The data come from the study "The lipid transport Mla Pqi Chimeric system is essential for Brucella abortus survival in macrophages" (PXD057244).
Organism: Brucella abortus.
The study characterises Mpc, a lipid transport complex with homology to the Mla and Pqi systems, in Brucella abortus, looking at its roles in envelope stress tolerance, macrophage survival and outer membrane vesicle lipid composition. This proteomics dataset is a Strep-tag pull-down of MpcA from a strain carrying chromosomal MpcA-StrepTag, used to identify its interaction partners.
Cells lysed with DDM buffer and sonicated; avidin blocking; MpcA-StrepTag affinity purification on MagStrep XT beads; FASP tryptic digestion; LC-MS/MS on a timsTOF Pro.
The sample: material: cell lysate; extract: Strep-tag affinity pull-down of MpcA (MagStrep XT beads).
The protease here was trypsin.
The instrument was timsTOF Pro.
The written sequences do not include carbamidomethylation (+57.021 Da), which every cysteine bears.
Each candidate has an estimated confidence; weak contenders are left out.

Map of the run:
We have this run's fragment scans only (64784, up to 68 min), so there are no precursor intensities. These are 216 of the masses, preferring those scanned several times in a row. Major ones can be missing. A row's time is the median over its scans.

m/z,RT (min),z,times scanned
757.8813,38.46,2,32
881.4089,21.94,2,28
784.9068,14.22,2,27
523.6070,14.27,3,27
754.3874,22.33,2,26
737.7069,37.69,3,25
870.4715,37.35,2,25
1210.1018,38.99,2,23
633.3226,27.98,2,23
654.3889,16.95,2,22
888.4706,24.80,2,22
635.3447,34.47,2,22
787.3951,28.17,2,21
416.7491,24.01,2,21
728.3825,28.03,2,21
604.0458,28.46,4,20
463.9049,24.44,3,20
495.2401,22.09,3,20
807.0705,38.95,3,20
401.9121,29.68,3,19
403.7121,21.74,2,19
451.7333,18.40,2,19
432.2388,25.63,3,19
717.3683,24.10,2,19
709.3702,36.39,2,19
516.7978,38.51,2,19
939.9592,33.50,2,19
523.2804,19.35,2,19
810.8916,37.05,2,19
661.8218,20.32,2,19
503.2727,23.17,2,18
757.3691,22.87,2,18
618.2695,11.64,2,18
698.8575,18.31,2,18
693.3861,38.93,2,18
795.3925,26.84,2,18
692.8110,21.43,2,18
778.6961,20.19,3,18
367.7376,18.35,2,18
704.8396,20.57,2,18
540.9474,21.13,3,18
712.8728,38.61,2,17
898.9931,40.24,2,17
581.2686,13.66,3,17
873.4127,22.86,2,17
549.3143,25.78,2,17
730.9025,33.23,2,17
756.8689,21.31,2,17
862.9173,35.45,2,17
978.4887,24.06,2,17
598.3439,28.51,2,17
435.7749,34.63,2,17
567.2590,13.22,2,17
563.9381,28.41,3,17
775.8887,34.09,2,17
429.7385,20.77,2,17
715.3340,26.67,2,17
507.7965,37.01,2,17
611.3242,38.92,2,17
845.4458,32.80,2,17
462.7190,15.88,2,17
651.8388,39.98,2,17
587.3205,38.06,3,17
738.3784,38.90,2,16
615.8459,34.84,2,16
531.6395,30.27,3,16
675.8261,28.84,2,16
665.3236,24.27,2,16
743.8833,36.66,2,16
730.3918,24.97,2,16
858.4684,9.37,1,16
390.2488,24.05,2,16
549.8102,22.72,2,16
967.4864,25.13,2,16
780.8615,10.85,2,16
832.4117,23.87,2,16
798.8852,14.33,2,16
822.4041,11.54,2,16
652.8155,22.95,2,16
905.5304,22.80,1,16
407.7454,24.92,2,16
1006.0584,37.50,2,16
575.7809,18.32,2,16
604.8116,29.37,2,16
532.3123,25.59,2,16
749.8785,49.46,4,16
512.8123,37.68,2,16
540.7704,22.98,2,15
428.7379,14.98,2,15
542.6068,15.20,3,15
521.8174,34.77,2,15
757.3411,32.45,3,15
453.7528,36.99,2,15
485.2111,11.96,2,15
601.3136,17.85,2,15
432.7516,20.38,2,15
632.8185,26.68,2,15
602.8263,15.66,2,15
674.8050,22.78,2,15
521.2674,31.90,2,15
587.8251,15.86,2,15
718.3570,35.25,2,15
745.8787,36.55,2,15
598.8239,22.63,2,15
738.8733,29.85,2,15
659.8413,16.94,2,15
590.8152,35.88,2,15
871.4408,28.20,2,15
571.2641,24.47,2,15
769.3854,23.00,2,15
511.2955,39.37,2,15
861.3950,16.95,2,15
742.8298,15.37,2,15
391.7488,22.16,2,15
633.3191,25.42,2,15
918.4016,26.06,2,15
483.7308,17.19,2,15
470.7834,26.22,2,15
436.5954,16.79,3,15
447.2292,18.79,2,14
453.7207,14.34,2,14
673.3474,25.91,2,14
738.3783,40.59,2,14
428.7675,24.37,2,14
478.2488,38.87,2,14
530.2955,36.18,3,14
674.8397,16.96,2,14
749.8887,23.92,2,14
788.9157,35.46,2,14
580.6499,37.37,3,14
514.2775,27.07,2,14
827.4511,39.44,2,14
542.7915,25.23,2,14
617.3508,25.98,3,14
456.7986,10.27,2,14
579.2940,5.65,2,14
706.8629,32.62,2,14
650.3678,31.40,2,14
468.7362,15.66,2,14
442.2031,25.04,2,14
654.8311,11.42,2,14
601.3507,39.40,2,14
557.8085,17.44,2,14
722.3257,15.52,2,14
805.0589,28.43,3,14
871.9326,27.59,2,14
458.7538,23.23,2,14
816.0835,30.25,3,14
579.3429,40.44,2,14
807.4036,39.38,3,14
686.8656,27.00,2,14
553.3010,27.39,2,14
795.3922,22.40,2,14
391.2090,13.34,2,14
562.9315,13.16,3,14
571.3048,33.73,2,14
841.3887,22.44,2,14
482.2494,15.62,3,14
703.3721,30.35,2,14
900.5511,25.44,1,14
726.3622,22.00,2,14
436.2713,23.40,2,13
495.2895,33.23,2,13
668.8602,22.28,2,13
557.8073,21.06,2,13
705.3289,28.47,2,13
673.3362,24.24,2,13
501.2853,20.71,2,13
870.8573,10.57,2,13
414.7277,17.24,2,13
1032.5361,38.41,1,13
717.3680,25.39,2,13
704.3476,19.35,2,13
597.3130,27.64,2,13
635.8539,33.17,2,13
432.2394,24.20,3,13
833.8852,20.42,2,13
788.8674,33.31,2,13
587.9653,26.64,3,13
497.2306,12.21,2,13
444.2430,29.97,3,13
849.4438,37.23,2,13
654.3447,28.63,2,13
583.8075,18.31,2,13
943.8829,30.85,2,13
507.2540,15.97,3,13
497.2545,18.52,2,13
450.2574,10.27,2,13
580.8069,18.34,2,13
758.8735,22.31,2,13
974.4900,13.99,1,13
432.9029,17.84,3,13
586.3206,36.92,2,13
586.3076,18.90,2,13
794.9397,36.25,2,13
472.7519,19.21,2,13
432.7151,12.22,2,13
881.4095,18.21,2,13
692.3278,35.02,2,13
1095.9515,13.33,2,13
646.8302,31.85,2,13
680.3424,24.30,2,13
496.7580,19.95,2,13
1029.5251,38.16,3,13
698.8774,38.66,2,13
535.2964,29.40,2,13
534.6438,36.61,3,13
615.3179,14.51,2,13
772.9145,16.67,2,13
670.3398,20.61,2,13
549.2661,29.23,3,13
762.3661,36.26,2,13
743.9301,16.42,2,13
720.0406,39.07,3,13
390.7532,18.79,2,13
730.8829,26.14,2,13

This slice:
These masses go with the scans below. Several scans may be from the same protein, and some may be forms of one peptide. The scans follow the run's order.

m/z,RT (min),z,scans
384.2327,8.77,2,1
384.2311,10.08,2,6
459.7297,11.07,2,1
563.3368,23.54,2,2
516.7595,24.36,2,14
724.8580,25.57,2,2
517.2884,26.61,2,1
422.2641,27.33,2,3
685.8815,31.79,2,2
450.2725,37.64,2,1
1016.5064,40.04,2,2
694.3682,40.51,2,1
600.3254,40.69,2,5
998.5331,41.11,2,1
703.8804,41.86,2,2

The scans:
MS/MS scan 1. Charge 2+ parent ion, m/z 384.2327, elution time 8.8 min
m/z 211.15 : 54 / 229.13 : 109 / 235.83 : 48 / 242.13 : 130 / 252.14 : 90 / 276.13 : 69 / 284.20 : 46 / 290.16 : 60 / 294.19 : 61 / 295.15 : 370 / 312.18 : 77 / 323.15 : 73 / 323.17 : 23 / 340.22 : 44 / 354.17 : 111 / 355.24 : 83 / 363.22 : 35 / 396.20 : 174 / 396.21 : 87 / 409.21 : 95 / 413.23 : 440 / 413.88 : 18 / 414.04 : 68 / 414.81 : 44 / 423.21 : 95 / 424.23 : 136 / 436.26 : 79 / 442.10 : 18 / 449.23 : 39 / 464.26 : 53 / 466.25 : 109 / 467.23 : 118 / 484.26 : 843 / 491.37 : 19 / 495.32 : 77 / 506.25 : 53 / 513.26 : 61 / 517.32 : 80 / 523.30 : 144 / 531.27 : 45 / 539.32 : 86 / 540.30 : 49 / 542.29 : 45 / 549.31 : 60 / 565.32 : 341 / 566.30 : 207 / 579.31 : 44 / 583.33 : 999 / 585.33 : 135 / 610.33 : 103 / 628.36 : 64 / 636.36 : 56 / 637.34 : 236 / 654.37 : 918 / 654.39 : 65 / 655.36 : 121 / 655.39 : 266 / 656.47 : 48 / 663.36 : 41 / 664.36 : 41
Fragment matches: y2 +HR at 312.18, y3 +T at 413.23, y4 +A at 484.26, y5 +V at 583.33, y6 +A at 654.37, b4 at 355.24, y2-NH3 at 295.15, y3-NH3 at 396.20, y4-H2O at 466.25, y4-NH3 at 467.23, y5-H2O at 565.32, y5-NH3 at 566.30, y6-H2O at 636.36, y6-NH3 at 637.34
Putative peptide: IAVATHR
Estimated confidence: very high, 99%

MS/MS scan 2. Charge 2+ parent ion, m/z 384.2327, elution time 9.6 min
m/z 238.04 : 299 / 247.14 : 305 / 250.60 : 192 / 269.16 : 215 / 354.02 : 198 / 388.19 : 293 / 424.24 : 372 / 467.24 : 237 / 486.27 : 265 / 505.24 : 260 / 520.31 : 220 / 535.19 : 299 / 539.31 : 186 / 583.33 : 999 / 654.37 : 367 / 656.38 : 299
Fragment matches: y5 at 583.33, y6 +A at 654.37, y4-NH3 at 467.24
Putative peptide: IAVATHR
Estimated confidence: high, 90%

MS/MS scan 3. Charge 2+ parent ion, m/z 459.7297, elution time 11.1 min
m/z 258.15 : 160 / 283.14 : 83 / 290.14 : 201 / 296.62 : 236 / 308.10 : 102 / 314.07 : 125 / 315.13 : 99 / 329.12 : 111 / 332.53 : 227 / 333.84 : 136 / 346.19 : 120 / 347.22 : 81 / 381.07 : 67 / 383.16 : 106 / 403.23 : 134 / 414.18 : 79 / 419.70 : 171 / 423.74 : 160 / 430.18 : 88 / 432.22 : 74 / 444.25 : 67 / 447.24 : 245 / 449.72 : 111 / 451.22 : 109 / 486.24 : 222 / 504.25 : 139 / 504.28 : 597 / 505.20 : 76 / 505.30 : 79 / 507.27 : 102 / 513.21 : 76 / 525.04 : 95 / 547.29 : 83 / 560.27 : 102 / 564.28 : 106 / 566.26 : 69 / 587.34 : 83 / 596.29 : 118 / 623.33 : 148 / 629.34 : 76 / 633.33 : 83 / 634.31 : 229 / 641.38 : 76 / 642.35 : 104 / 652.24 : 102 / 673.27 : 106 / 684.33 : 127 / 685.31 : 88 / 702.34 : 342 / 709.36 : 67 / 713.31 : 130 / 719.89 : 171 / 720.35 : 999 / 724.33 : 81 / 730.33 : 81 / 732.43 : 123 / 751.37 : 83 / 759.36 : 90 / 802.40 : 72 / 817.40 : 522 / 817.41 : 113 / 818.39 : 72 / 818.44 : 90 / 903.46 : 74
Fragment matches: y2 +DR at 290.14, y3 +I at 403.23, y4 +T at 504.28, y6 +SE at 720.35, y7 +P at 817.40, y6-H2O at 702.34, prec-NH3++ at 451.22
Putative peptide: TPSETIDR
Estimated confidence: very high, 99%

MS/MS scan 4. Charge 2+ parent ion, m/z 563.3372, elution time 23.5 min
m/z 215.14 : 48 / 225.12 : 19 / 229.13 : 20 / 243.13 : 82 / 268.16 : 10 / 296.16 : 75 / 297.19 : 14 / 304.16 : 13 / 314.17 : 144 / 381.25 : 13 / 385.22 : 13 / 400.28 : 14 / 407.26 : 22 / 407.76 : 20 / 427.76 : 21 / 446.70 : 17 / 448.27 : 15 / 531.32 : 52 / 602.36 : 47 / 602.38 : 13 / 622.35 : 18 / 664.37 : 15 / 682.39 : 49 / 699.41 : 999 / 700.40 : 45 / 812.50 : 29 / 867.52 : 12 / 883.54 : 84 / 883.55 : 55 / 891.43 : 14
Fragment matches: y2 +ER at 304.16, y4 +KV at 531.32, y5 +A at 602.36, y6 +P at 699.41, y7 +I at 812.50, y8 +A at 883.54, b2 +EL at 243.13, b3 +A at 314.17, y3-H2O at 385.22, y6-NH3 at 682.39, b2-H2O at 225.12, b3-H2O at 296.16, a2 at 215.14, int. PAK at 297.19
Putative peptide: ELAIPAKVER
Estimated confidence: very high, 99%

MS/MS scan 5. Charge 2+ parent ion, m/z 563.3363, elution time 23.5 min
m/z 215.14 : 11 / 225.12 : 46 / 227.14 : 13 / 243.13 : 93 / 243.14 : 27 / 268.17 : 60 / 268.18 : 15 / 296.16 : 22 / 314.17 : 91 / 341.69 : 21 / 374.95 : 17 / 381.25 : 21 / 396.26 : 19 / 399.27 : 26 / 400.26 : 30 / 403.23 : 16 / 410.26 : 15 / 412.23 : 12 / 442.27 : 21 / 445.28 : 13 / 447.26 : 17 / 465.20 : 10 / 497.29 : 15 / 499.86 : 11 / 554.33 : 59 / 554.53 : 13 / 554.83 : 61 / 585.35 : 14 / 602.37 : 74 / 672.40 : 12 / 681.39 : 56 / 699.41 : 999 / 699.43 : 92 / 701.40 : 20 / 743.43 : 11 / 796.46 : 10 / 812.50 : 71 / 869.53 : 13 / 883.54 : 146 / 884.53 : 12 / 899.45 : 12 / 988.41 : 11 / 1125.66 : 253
The same precursor as scan 4 and at about the same time. Recurring here: that scan's b2, b3, y5, y6, y7 and y8.
Fragment matches: y3 +VER at 403.23, y5 +AK at 602.37, y6 +P at 699.41, y7 +I at 812.50, y8 +A at 883.54, y8++ at 442.27, b2 +EL at 243.13, b3 +A at 314.17, y6-NH3++ at 341.69, b2-H2O at 225.12, b3-H2O at 296.16, a2 at 215.14, prec-H2O++ at 554.33, prec-NH3++ at 554.83, prec at 1125.66, int. PAKV at 396.26
Putative peptide: ELAIPAKVER
Estimated confidence: very high, 99%

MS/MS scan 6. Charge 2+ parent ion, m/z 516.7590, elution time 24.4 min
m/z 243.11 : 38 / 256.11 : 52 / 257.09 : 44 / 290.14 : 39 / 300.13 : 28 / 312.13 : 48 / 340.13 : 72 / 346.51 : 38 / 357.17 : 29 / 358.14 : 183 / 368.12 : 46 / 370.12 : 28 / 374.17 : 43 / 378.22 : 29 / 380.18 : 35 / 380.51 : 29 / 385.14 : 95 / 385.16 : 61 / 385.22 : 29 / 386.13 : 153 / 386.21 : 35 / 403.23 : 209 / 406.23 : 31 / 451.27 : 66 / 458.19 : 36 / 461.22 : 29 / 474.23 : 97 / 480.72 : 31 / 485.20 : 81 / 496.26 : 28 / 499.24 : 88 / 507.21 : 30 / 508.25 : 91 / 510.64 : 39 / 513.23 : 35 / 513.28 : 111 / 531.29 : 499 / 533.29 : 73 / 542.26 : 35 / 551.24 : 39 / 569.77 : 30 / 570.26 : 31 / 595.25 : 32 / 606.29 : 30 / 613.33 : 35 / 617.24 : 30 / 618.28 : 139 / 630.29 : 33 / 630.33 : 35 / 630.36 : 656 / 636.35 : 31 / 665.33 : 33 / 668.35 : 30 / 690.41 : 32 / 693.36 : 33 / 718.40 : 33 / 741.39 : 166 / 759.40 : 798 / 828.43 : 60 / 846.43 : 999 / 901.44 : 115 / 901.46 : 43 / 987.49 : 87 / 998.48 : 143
Fragment matches: y2 +DR at 290.14, y3 +I at 403.23, y4 +Q at 531.29, y5 +V at 630.36, y6 +E at 759.40, y7 +S at 846.43, b5 at 630.29, y3-H2O at 385.22, y3-NH3 at 386.21, y4-H2O at 513.28, y5-NH3 at 613.33, y6-H2O at 741.39, b2-H2O at 256.11, b3-H2O at 385.16, prec-NH3++ at 508.25
Putative peptide: WSEVQIDR
Estimated confidence: very high, 99%

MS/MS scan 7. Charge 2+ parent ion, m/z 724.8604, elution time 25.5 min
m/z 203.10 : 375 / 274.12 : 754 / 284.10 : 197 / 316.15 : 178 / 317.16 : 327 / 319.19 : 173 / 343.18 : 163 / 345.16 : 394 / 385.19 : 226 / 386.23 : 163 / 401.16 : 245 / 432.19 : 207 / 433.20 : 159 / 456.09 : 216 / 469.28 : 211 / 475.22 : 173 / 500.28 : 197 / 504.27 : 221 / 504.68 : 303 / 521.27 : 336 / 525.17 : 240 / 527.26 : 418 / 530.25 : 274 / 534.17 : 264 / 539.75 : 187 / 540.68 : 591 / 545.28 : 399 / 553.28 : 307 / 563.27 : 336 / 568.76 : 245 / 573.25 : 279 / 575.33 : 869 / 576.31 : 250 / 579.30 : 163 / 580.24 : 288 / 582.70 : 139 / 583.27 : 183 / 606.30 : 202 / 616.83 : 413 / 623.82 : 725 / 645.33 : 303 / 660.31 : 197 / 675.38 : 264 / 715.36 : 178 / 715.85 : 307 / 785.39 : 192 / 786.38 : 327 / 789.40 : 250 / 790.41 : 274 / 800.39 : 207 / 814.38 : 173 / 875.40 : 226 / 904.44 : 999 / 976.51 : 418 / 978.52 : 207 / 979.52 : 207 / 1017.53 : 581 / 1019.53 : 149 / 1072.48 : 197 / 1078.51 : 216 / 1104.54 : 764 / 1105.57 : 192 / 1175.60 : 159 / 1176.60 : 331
Fragment matches: y3 +TAK at 319.19, y5 +GQ at 504.27, y6 +A at 575.33, y8 +DV at 789.40, y9 +D at 904.44, y10 +L at 1017.53, y11 +S at 1104.54, y12 +A at 1175.60, y13++ +A at 623.82, b3 +MAA at 274.12, b4 +A at 345.16, b5 +S at 432.19, b6 +L at 545.28, b7 +D at 660.31, y12-H2O++ at 579.30, b6-H2O at 527.26, a4 at 317.16, prec-H2O++ at 715.85, int. SLD at 316.15
Putative peptide: MAAASLDDVAGQTAK
Estimated confidence: very high, 99%

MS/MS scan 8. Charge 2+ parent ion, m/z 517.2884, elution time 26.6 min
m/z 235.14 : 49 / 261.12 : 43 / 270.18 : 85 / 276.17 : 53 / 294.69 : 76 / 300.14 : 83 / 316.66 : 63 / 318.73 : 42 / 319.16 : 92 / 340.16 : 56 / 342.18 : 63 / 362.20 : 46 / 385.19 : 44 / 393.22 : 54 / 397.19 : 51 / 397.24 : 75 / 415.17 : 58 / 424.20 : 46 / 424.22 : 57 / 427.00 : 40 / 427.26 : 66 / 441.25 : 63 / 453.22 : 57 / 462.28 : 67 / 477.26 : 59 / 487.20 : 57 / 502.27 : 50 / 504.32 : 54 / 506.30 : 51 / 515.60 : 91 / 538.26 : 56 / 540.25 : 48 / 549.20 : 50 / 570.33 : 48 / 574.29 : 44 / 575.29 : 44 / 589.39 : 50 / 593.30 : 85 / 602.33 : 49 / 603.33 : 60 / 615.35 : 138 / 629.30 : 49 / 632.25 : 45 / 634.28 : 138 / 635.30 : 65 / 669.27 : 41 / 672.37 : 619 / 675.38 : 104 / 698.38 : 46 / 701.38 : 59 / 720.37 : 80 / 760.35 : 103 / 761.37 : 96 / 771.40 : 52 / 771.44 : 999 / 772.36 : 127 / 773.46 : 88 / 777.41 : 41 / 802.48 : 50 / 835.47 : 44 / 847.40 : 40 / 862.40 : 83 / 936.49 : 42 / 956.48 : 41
Fragment matches: y4 at 502.27, y5 +L at 615.35, y6 +G at 672.37, y7 +V at 771.44, b3 +YVV at 362.20, a2 at 235.14, int. VGL at 270.18
Putative peptide: YVVGLTPER
Estimated confidence: very high, 99%

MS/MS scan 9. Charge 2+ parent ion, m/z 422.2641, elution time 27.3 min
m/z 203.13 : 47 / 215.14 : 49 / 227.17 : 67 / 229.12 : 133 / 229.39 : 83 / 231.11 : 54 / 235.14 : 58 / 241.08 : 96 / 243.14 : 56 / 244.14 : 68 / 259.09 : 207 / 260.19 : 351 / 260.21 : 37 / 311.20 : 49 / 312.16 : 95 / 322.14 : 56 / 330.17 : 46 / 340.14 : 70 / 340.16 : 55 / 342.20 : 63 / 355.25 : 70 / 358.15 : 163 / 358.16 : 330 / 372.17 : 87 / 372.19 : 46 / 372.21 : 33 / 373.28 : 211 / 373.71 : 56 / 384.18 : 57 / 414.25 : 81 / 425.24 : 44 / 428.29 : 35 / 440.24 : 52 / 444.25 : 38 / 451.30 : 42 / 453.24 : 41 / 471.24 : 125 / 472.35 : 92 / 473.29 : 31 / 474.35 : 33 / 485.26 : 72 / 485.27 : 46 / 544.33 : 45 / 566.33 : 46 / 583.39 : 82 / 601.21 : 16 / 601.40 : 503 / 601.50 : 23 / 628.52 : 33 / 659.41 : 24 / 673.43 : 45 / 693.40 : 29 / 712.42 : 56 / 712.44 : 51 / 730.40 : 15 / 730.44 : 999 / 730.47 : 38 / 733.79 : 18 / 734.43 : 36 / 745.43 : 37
Fragment matches: y2 +LK at 260.19, y3 +I at 373.28, y4 +V at 472.35, y5 +E at 601.40, y6 +E at 730.44, b2 +LE at 243.14, b3 +E at 372.17, b4 +V at 471.24, y5-H2O at 583.39, y6-H2O at 712.42, b4-H2O at 453.24, b5-H2O at 566.33, a2 at 215.14, int. IL at 227.17, int. EV at 229.12, int. EE-H2O at 241.08, int. EE at 259.09, int. EVI at 342.20, int. EEV at 358.16
Putative peptide: LEEVILK
Estimated confidence: very high, 99%

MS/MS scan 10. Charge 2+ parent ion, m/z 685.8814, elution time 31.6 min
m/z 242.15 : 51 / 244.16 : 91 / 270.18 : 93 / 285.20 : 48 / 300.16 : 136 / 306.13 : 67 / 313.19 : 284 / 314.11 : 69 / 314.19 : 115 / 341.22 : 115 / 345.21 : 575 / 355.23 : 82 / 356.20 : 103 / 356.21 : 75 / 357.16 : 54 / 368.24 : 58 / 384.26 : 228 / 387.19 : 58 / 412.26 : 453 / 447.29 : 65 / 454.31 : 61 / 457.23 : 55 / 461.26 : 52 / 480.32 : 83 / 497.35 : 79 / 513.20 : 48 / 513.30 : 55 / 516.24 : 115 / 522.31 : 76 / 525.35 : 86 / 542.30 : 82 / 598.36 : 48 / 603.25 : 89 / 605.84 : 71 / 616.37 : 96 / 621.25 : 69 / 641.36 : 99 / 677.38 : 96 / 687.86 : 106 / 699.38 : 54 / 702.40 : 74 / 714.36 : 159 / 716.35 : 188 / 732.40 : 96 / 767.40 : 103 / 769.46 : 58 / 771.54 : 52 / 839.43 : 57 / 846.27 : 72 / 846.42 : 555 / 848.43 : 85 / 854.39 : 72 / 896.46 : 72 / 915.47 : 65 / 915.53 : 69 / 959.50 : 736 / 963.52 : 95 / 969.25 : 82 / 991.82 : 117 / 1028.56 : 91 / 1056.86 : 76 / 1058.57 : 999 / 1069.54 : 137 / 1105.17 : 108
Fragment matches: y2 +PK at 244.16, y3 +T at 345.21, y6 +TAV at 616.37, y8 +DD at 846.42, y9 +I at 959.50, y10 +V at 1058.57, b4 at 313.19, b5 +V at 412.26, b6 +I at 525.35, y6-H2O at 598.36, y7-NH3 at 714.36, y12-H2O++ at 605.84, y13-H2O++ at 641.36, a5 at 384.26, a6 at 497.35, prec-NH3++ at 677.38, int. AGI at 242.15, int. GIV at 270.18, int. AGIV at 341.22, int. DTAV at 387.19
Putative peptide: AAGIVIDDTAVTPK
Estimated confidence: high, 90%

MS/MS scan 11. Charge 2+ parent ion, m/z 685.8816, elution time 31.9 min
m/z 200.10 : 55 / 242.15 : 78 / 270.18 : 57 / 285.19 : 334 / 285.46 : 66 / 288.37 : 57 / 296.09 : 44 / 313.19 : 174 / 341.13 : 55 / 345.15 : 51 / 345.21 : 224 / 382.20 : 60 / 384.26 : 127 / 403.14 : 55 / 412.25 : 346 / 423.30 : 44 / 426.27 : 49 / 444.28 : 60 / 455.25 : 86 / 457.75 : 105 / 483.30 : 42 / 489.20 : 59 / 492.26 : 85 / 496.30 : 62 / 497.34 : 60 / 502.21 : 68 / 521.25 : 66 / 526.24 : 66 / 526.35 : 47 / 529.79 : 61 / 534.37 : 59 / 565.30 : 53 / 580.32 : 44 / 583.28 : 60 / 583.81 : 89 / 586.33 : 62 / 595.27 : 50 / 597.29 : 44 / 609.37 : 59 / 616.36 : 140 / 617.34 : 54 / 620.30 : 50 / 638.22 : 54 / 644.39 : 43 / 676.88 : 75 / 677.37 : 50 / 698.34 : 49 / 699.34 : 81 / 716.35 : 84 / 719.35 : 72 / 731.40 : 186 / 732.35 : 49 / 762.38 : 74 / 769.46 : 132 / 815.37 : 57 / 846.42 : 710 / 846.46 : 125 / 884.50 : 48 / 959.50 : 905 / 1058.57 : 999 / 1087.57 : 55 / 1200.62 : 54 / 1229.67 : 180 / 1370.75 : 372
The same precursor as scan 10 and at about the same time. The peaks in common include that scan's b4, b5, y3, y6, y8, y9 and y10.
Fragment matches: y3 +TPK at 345.21, y4 +V at 444.28, y6 +TA at 616.36, y7 +D at 731.40, y8 +D at 846.42, y9 +I at 959.50, y10 +V at 1058.57, y10++ at 529.79, y11++ +I at 586.33, b3 +AAG at 200.10, b4 +I at 313.19, b5 +V at 412.25, y4-H2O at 426.27, a4 at 285.19, prec-H2O++ at 676.88, prec-NH3++ at 677.37, prec at 1370.75, int. AGI at 242.15, int. DDTA at 403.14
Putative peptide: AAGIVIDDTAVTPK
Estimated confidence: very high, 99%

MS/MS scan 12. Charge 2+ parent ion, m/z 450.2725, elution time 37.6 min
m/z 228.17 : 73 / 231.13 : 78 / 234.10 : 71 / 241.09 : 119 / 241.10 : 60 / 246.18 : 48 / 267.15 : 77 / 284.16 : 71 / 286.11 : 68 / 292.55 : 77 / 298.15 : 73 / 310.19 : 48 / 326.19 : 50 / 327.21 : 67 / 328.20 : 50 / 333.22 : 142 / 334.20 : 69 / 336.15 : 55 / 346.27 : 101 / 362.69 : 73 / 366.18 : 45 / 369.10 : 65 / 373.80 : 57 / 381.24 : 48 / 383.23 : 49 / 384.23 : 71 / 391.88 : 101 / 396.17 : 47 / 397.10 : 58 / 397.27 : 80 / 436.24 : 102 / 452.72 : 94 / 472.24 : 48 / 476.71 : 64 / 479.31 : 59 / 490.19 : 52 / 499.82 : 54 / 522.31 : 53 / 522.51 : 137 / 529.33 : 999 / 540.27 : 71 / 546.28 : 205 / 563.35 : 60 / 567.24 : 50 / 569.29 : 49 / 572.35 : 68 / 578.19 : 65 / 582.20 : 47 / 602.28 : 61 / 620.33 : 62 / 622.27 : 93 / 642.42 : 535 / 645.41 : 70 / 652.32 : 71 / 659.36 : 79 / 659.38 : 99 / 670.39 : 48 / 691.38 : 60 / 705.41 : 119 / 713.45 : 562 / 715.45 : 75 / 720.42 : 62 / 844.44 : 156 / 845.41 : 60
Fragment matches: y2 +VK at 246.18, y3 +S at 333.22, y5 +PV at 529.33, y6 +I at 642.42, y7 +A at 713.45, y2-H2O at 228.17, int. PVSV at 383.23
Putative peptide: WAIPVSVK
Estimated confidence: very high, 99%

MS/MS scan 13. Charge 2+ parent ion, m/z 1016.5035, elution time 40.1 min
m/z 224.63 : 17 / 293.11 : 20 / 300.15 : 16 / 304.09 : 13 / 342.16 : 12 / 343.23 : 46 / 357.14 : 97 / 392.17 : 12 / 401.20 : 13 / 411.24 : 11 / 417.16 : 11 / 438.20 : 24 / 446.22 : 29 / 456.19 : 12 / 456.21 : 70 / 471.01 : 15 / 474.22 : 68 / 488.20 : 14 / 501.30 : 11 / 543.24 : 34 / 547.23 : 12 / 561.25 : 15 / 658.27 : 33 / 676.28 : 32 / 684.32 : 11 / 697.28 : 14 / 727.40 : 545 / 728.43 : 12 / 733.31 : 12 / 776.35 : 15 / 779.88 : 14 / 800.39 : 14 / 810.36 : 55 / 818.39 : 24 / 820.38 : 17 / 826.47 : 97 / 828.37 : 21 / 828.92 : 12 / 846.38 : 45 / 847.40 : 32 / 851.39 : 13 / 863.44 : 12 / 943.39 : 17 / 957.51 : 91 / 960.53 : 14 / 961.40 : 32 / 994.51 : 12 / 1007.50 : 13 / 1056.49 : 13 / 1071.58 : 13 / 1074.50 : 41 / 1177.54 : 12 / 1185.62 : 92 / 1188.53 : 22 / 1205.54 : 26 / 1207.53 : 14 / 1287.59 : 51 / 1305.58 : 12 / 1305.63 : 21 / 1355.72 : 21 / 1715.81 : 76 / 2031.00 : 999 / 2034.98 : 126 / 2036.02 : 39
Fragment matches: no assignments
Putative peptide: not identified
A peptide near this m/z would explain some peaks: EGTSVSDGIDIMVPEGTPVK [z=2] - y3 at 343.23, b5 at 474.22, y5 at 501.30, b6 at 561.25, b7 at 676.28, y7 at 727.40, y8 at 826.47, b9 at 846.38, y9 at 957.51, b11 at 1074.50, y11 at 1185.62, b12 at 1205.54, y13 at 1355.72

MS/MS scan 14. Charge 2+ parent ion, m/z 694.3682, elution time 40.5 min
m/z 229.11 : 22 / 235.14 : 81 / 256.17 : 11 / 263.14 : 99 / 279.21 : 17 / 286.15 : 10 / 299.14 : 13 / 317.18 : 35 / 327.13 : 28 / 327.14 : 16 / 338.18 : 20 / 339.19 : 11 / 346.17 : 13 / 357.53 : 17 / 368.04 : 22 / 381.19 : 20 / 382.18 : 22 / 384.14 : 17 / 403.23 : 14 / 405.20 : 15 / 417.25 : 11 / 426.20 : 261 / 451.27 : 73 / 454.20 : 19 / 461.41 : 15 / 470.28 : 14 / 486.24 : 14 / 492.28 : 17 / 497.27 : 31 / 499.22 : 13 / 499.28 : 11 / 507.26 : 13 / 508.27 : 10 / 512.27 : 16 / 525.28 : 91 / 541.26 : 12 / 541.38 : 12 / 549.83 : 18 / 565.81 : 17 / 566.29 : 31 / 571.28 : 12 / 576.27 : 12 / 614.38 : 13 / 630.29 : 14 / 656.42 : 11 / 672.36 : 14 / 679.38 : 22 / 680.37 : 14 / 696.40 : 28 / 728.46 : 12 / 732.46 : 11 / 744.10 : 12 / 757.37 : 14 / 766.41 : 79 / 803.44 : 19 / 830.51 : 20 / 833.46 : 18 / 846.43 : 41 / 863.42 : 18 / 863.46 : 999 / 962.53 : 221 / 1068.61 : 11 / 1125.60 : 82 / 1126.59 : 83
Fragment matches: y2 +YR at 338.18, y3 +I at 451.27, y4 +D at 566.29, y5 +I at 679.38, y6 +S at 766.41, y7 +P at 863.46, y8 +V at 962.53, y9 +Y at 1125.60, b2 +VY at 263.14, b3 +Y at 426.20, b4 +V at 525.28, y7-NH3 at 846.43, b4-H2O at 507.26, a2 at 235.14
Putative peptide: VYYVPSIDIYR
Estimated confidence: very high, 99%

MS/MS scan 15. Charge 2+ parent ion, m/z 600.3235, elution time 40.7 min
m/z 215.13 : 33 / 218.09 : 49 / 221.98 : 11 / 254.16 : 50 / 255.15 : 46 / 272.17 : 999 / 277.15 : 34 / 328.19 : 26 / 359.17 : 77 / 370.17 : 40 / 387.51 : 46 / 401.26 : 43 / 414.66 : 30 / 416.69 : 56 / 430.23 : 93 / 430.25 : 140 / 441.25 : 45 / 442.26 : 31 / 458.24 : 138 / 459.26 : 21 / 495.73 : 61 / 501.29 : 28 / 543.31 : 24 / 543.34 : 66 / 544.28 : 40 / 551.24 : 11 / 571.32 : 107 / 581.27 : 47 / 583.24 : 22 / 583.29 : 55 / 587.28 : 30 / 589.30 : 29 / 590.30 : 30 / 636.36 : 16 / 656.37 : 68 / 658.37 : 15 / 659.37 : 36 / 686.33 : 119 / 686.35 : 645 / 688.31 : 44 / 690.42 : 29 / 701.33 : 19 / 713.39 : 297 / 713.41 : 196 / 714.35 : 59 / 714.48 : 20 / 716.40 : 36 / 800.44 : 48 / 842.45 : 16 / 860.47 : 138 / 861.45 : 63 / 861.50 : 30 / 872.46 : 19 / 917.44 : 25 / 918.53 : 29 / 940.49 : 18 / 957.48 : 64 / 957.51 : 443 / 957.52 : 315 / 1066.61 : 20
Fragment matches: y2 +PR at 272.17, y6 at 656.37, y7 +G at 713.39, y9 +PF at 957.51, b5 at 544.28, y2-NH3 at 255.15, y3-NH3 at 370.17, y8-H2O at 842.45, y9-NH3 at 940.49, b6-H2O at 583.29, int. VID at 328.19, int. PFGG at 359.17, int. PFGGV at 458.24, int. PFGGVI at 571.32
Putative peptide: ELPFGGVIDPR
Estimated confidence: very high, 99%

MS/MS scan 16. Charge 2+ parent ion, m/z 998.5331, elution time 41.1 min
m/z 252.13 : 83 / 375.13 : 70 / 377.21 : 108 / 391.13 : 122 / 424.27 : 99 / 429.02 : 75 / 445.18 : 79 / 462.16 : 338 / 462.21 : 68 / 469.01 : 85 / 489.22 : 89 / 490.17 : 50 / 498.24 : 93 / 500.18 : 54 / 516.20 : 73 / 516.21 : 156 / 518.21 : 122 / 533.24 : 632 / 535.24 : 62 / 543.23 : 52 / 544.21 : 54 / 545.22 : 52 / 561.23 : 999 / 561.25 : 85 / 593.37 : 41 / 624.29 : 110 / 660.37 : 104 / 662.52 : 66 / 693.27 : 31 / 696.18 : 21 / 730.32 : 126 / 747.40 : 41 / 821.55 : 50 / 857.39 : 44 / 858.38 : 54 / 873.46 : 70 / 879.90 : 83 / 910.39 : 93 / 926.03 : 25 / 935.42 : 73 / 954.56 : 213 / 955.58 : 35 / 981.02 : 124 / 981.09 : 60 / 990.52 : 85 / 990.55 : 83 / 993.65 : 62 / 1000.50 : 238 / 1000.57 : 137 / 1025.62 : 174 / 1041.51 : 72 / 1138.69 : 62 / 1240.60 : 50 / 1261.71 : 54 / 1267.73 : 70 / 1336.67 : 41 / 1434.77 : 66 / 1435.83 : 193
Fragment matches: y9 at 954.56, y10 +A at 1025.62, y11 +I at 1138.69, b4 at 462.16, b5 +V at 561.23, b9 at 857.39, b11 +IA at 1041.51, b14 +PVV at 1336.67, b5-H2O at 543.23, b5-NH3 at 544.21, a5 at 533.24, int. EM(ox)N at 391.13
Putative peptide: AEM(ox)NVPAGAIAPVVVLDANK isolated at M+1
Estimated confidence: low, 45%

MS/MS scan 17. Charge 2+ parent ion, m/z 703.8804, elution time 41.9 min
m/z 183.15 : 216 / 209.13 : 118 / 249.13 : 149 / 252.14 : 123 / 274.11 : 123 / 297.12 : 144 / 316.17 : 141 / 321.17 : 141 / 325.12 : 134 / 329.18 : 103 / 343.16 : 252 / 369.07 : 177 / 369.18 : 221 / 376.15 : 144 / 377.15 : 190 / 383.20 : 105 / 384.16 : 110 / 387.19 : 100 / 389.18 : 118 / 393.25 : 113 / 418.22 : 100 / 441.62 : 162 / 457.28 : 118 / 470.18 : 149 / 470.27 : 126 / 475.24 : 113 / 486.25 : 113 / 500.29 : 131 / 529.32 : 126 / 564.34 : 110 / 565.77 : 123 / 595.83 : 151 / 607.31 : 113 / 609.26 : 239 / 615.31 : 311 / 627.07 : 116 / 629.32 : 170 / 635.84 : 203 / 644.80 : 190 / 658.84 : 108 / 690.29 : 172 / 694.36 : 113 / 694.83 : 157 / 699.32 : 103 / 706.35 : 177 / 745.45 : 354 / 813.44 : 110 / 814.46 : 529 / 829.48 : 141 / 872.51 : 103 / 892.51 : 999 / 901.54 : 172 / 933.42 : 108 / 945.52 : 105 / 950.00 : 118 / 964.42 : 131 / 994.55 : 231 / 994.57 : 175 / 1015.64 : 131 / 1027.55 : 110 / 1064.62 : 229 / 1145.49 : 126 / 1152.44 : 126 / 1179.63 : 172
Fragment matches: y7 at 745.45, y8 +F at 892.51, y10 +AT at 1064.62, y11 +D at 1179.63, b3 +LND at 343.16
Putative peptide: LNDATFADLSVLK
Estimated confidence: high, 90%

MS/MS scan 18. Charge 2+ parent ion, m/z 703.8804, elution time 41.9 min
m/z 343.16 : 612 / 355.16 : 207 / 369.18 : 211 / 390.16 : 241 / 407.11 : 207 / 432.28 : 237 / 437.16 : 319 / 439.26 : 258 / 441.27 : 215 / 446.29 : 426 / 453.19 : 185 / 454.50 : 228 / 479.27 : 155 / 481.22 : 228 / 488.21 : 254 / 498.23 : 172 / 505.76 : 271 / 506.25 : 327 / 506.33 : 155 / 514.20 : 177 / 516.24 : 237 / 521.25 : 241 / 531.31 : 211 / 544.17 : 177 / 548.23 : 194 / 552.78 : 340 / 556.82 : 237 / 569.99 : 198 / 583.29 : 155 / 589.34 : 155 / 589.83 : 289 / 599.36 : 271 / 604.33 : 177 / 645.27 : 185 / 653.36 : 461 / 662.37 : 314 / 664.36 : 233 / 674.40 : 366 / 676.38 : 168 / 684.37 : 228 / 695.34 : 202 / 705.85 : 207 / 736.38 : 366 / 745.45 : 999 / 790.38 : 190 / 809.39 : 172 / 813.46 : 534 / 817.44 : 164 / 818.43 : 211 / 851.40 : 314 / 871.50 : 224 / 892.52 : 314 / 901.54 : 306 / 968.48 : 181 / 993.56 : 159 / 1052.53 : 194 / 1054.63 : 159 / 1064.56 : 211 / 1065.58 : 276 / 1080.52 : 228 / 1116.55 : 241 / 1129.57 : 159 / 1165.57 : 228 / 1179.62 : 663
Same precursor as scan 17 and at about the same time. The peaks in common include scan 17's b3, y7, y8 and y11.
Fragment matches: y4 at 446.29, y6 +DL at 674.40, y7 +A at 745.45, y8 +F at 892.52, y9 +T at 993.56, y11 +DA at 1179.62, b3 +LND at 343.16, b5-NH3 at 498.23, b11-H2O at 1129.57
Putative peptide: LNDATFADLSVLK
Estimated confidence: very high, 99%

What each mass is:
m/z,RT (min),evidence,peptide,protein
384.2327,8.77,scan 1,IAVATHR,wbkC
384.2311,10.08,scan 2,IAVATHR,wbkC
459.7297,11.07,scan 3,TPSETIDR,Uncharacterized protein (Q57C38)
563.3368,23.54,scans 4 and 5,ELAIPAKVER,Uncharacterized protein (Q57C38)
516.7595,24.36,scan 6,WSEVQIDR,wbkC
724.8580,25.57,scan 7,MAAASLDDVAGQTAK,Hypothetical membrane protein (Q577L6)
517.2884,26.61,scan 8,YVVGLTPER,Hypothetical membrane protein (Q577L6)
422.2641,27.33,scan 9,LEEVILK,wbkC
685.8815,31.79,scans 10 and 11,AAGIVIDDTAVTPK,Hypothetical membrane protein (Q577L6)
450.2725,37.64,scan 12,WAIPVSVK,Uncharacterized protein (Q57C38)
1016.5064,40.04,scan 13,no label,-
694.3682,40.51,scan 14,VYYVPSIDIYR,wbkC
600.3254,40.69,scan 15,ELPFGGVIDPR,wbkC
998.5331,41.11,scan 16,AEM(ox)NVPAGAIAPVVVLDANK isolated at M+1 (only a guess),"valS, if the peptide is right"
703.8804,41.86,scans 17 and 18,LNDATFADLSVLK,Uncharacterized protein (Q57C38)

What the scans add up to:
- Scans 1, 2, 6, 9, 14 and 15: 5 peptides of GDP-perosamine N-formyltransferase (wbkC, Q2YML4). These scans cover residues 35-41, 176-182, 202-220 and 241-251 of its 259 residues.
- Scans 3, 4, 5, 12, 17 and 18: 4 peptides of Uncharacterized protein (BruAb1_1468, Q57C38). These scans cover residues 7-19, 26-33, 114-123 and 158-165 of its 190 residues.
- Scans 7, 8, 10 and 11: 3 peptides of Hypothetical membrane protein (BruAb2_0767, Q577L6). These scans cover residues 18-32 and 37-59 of its 313 residues.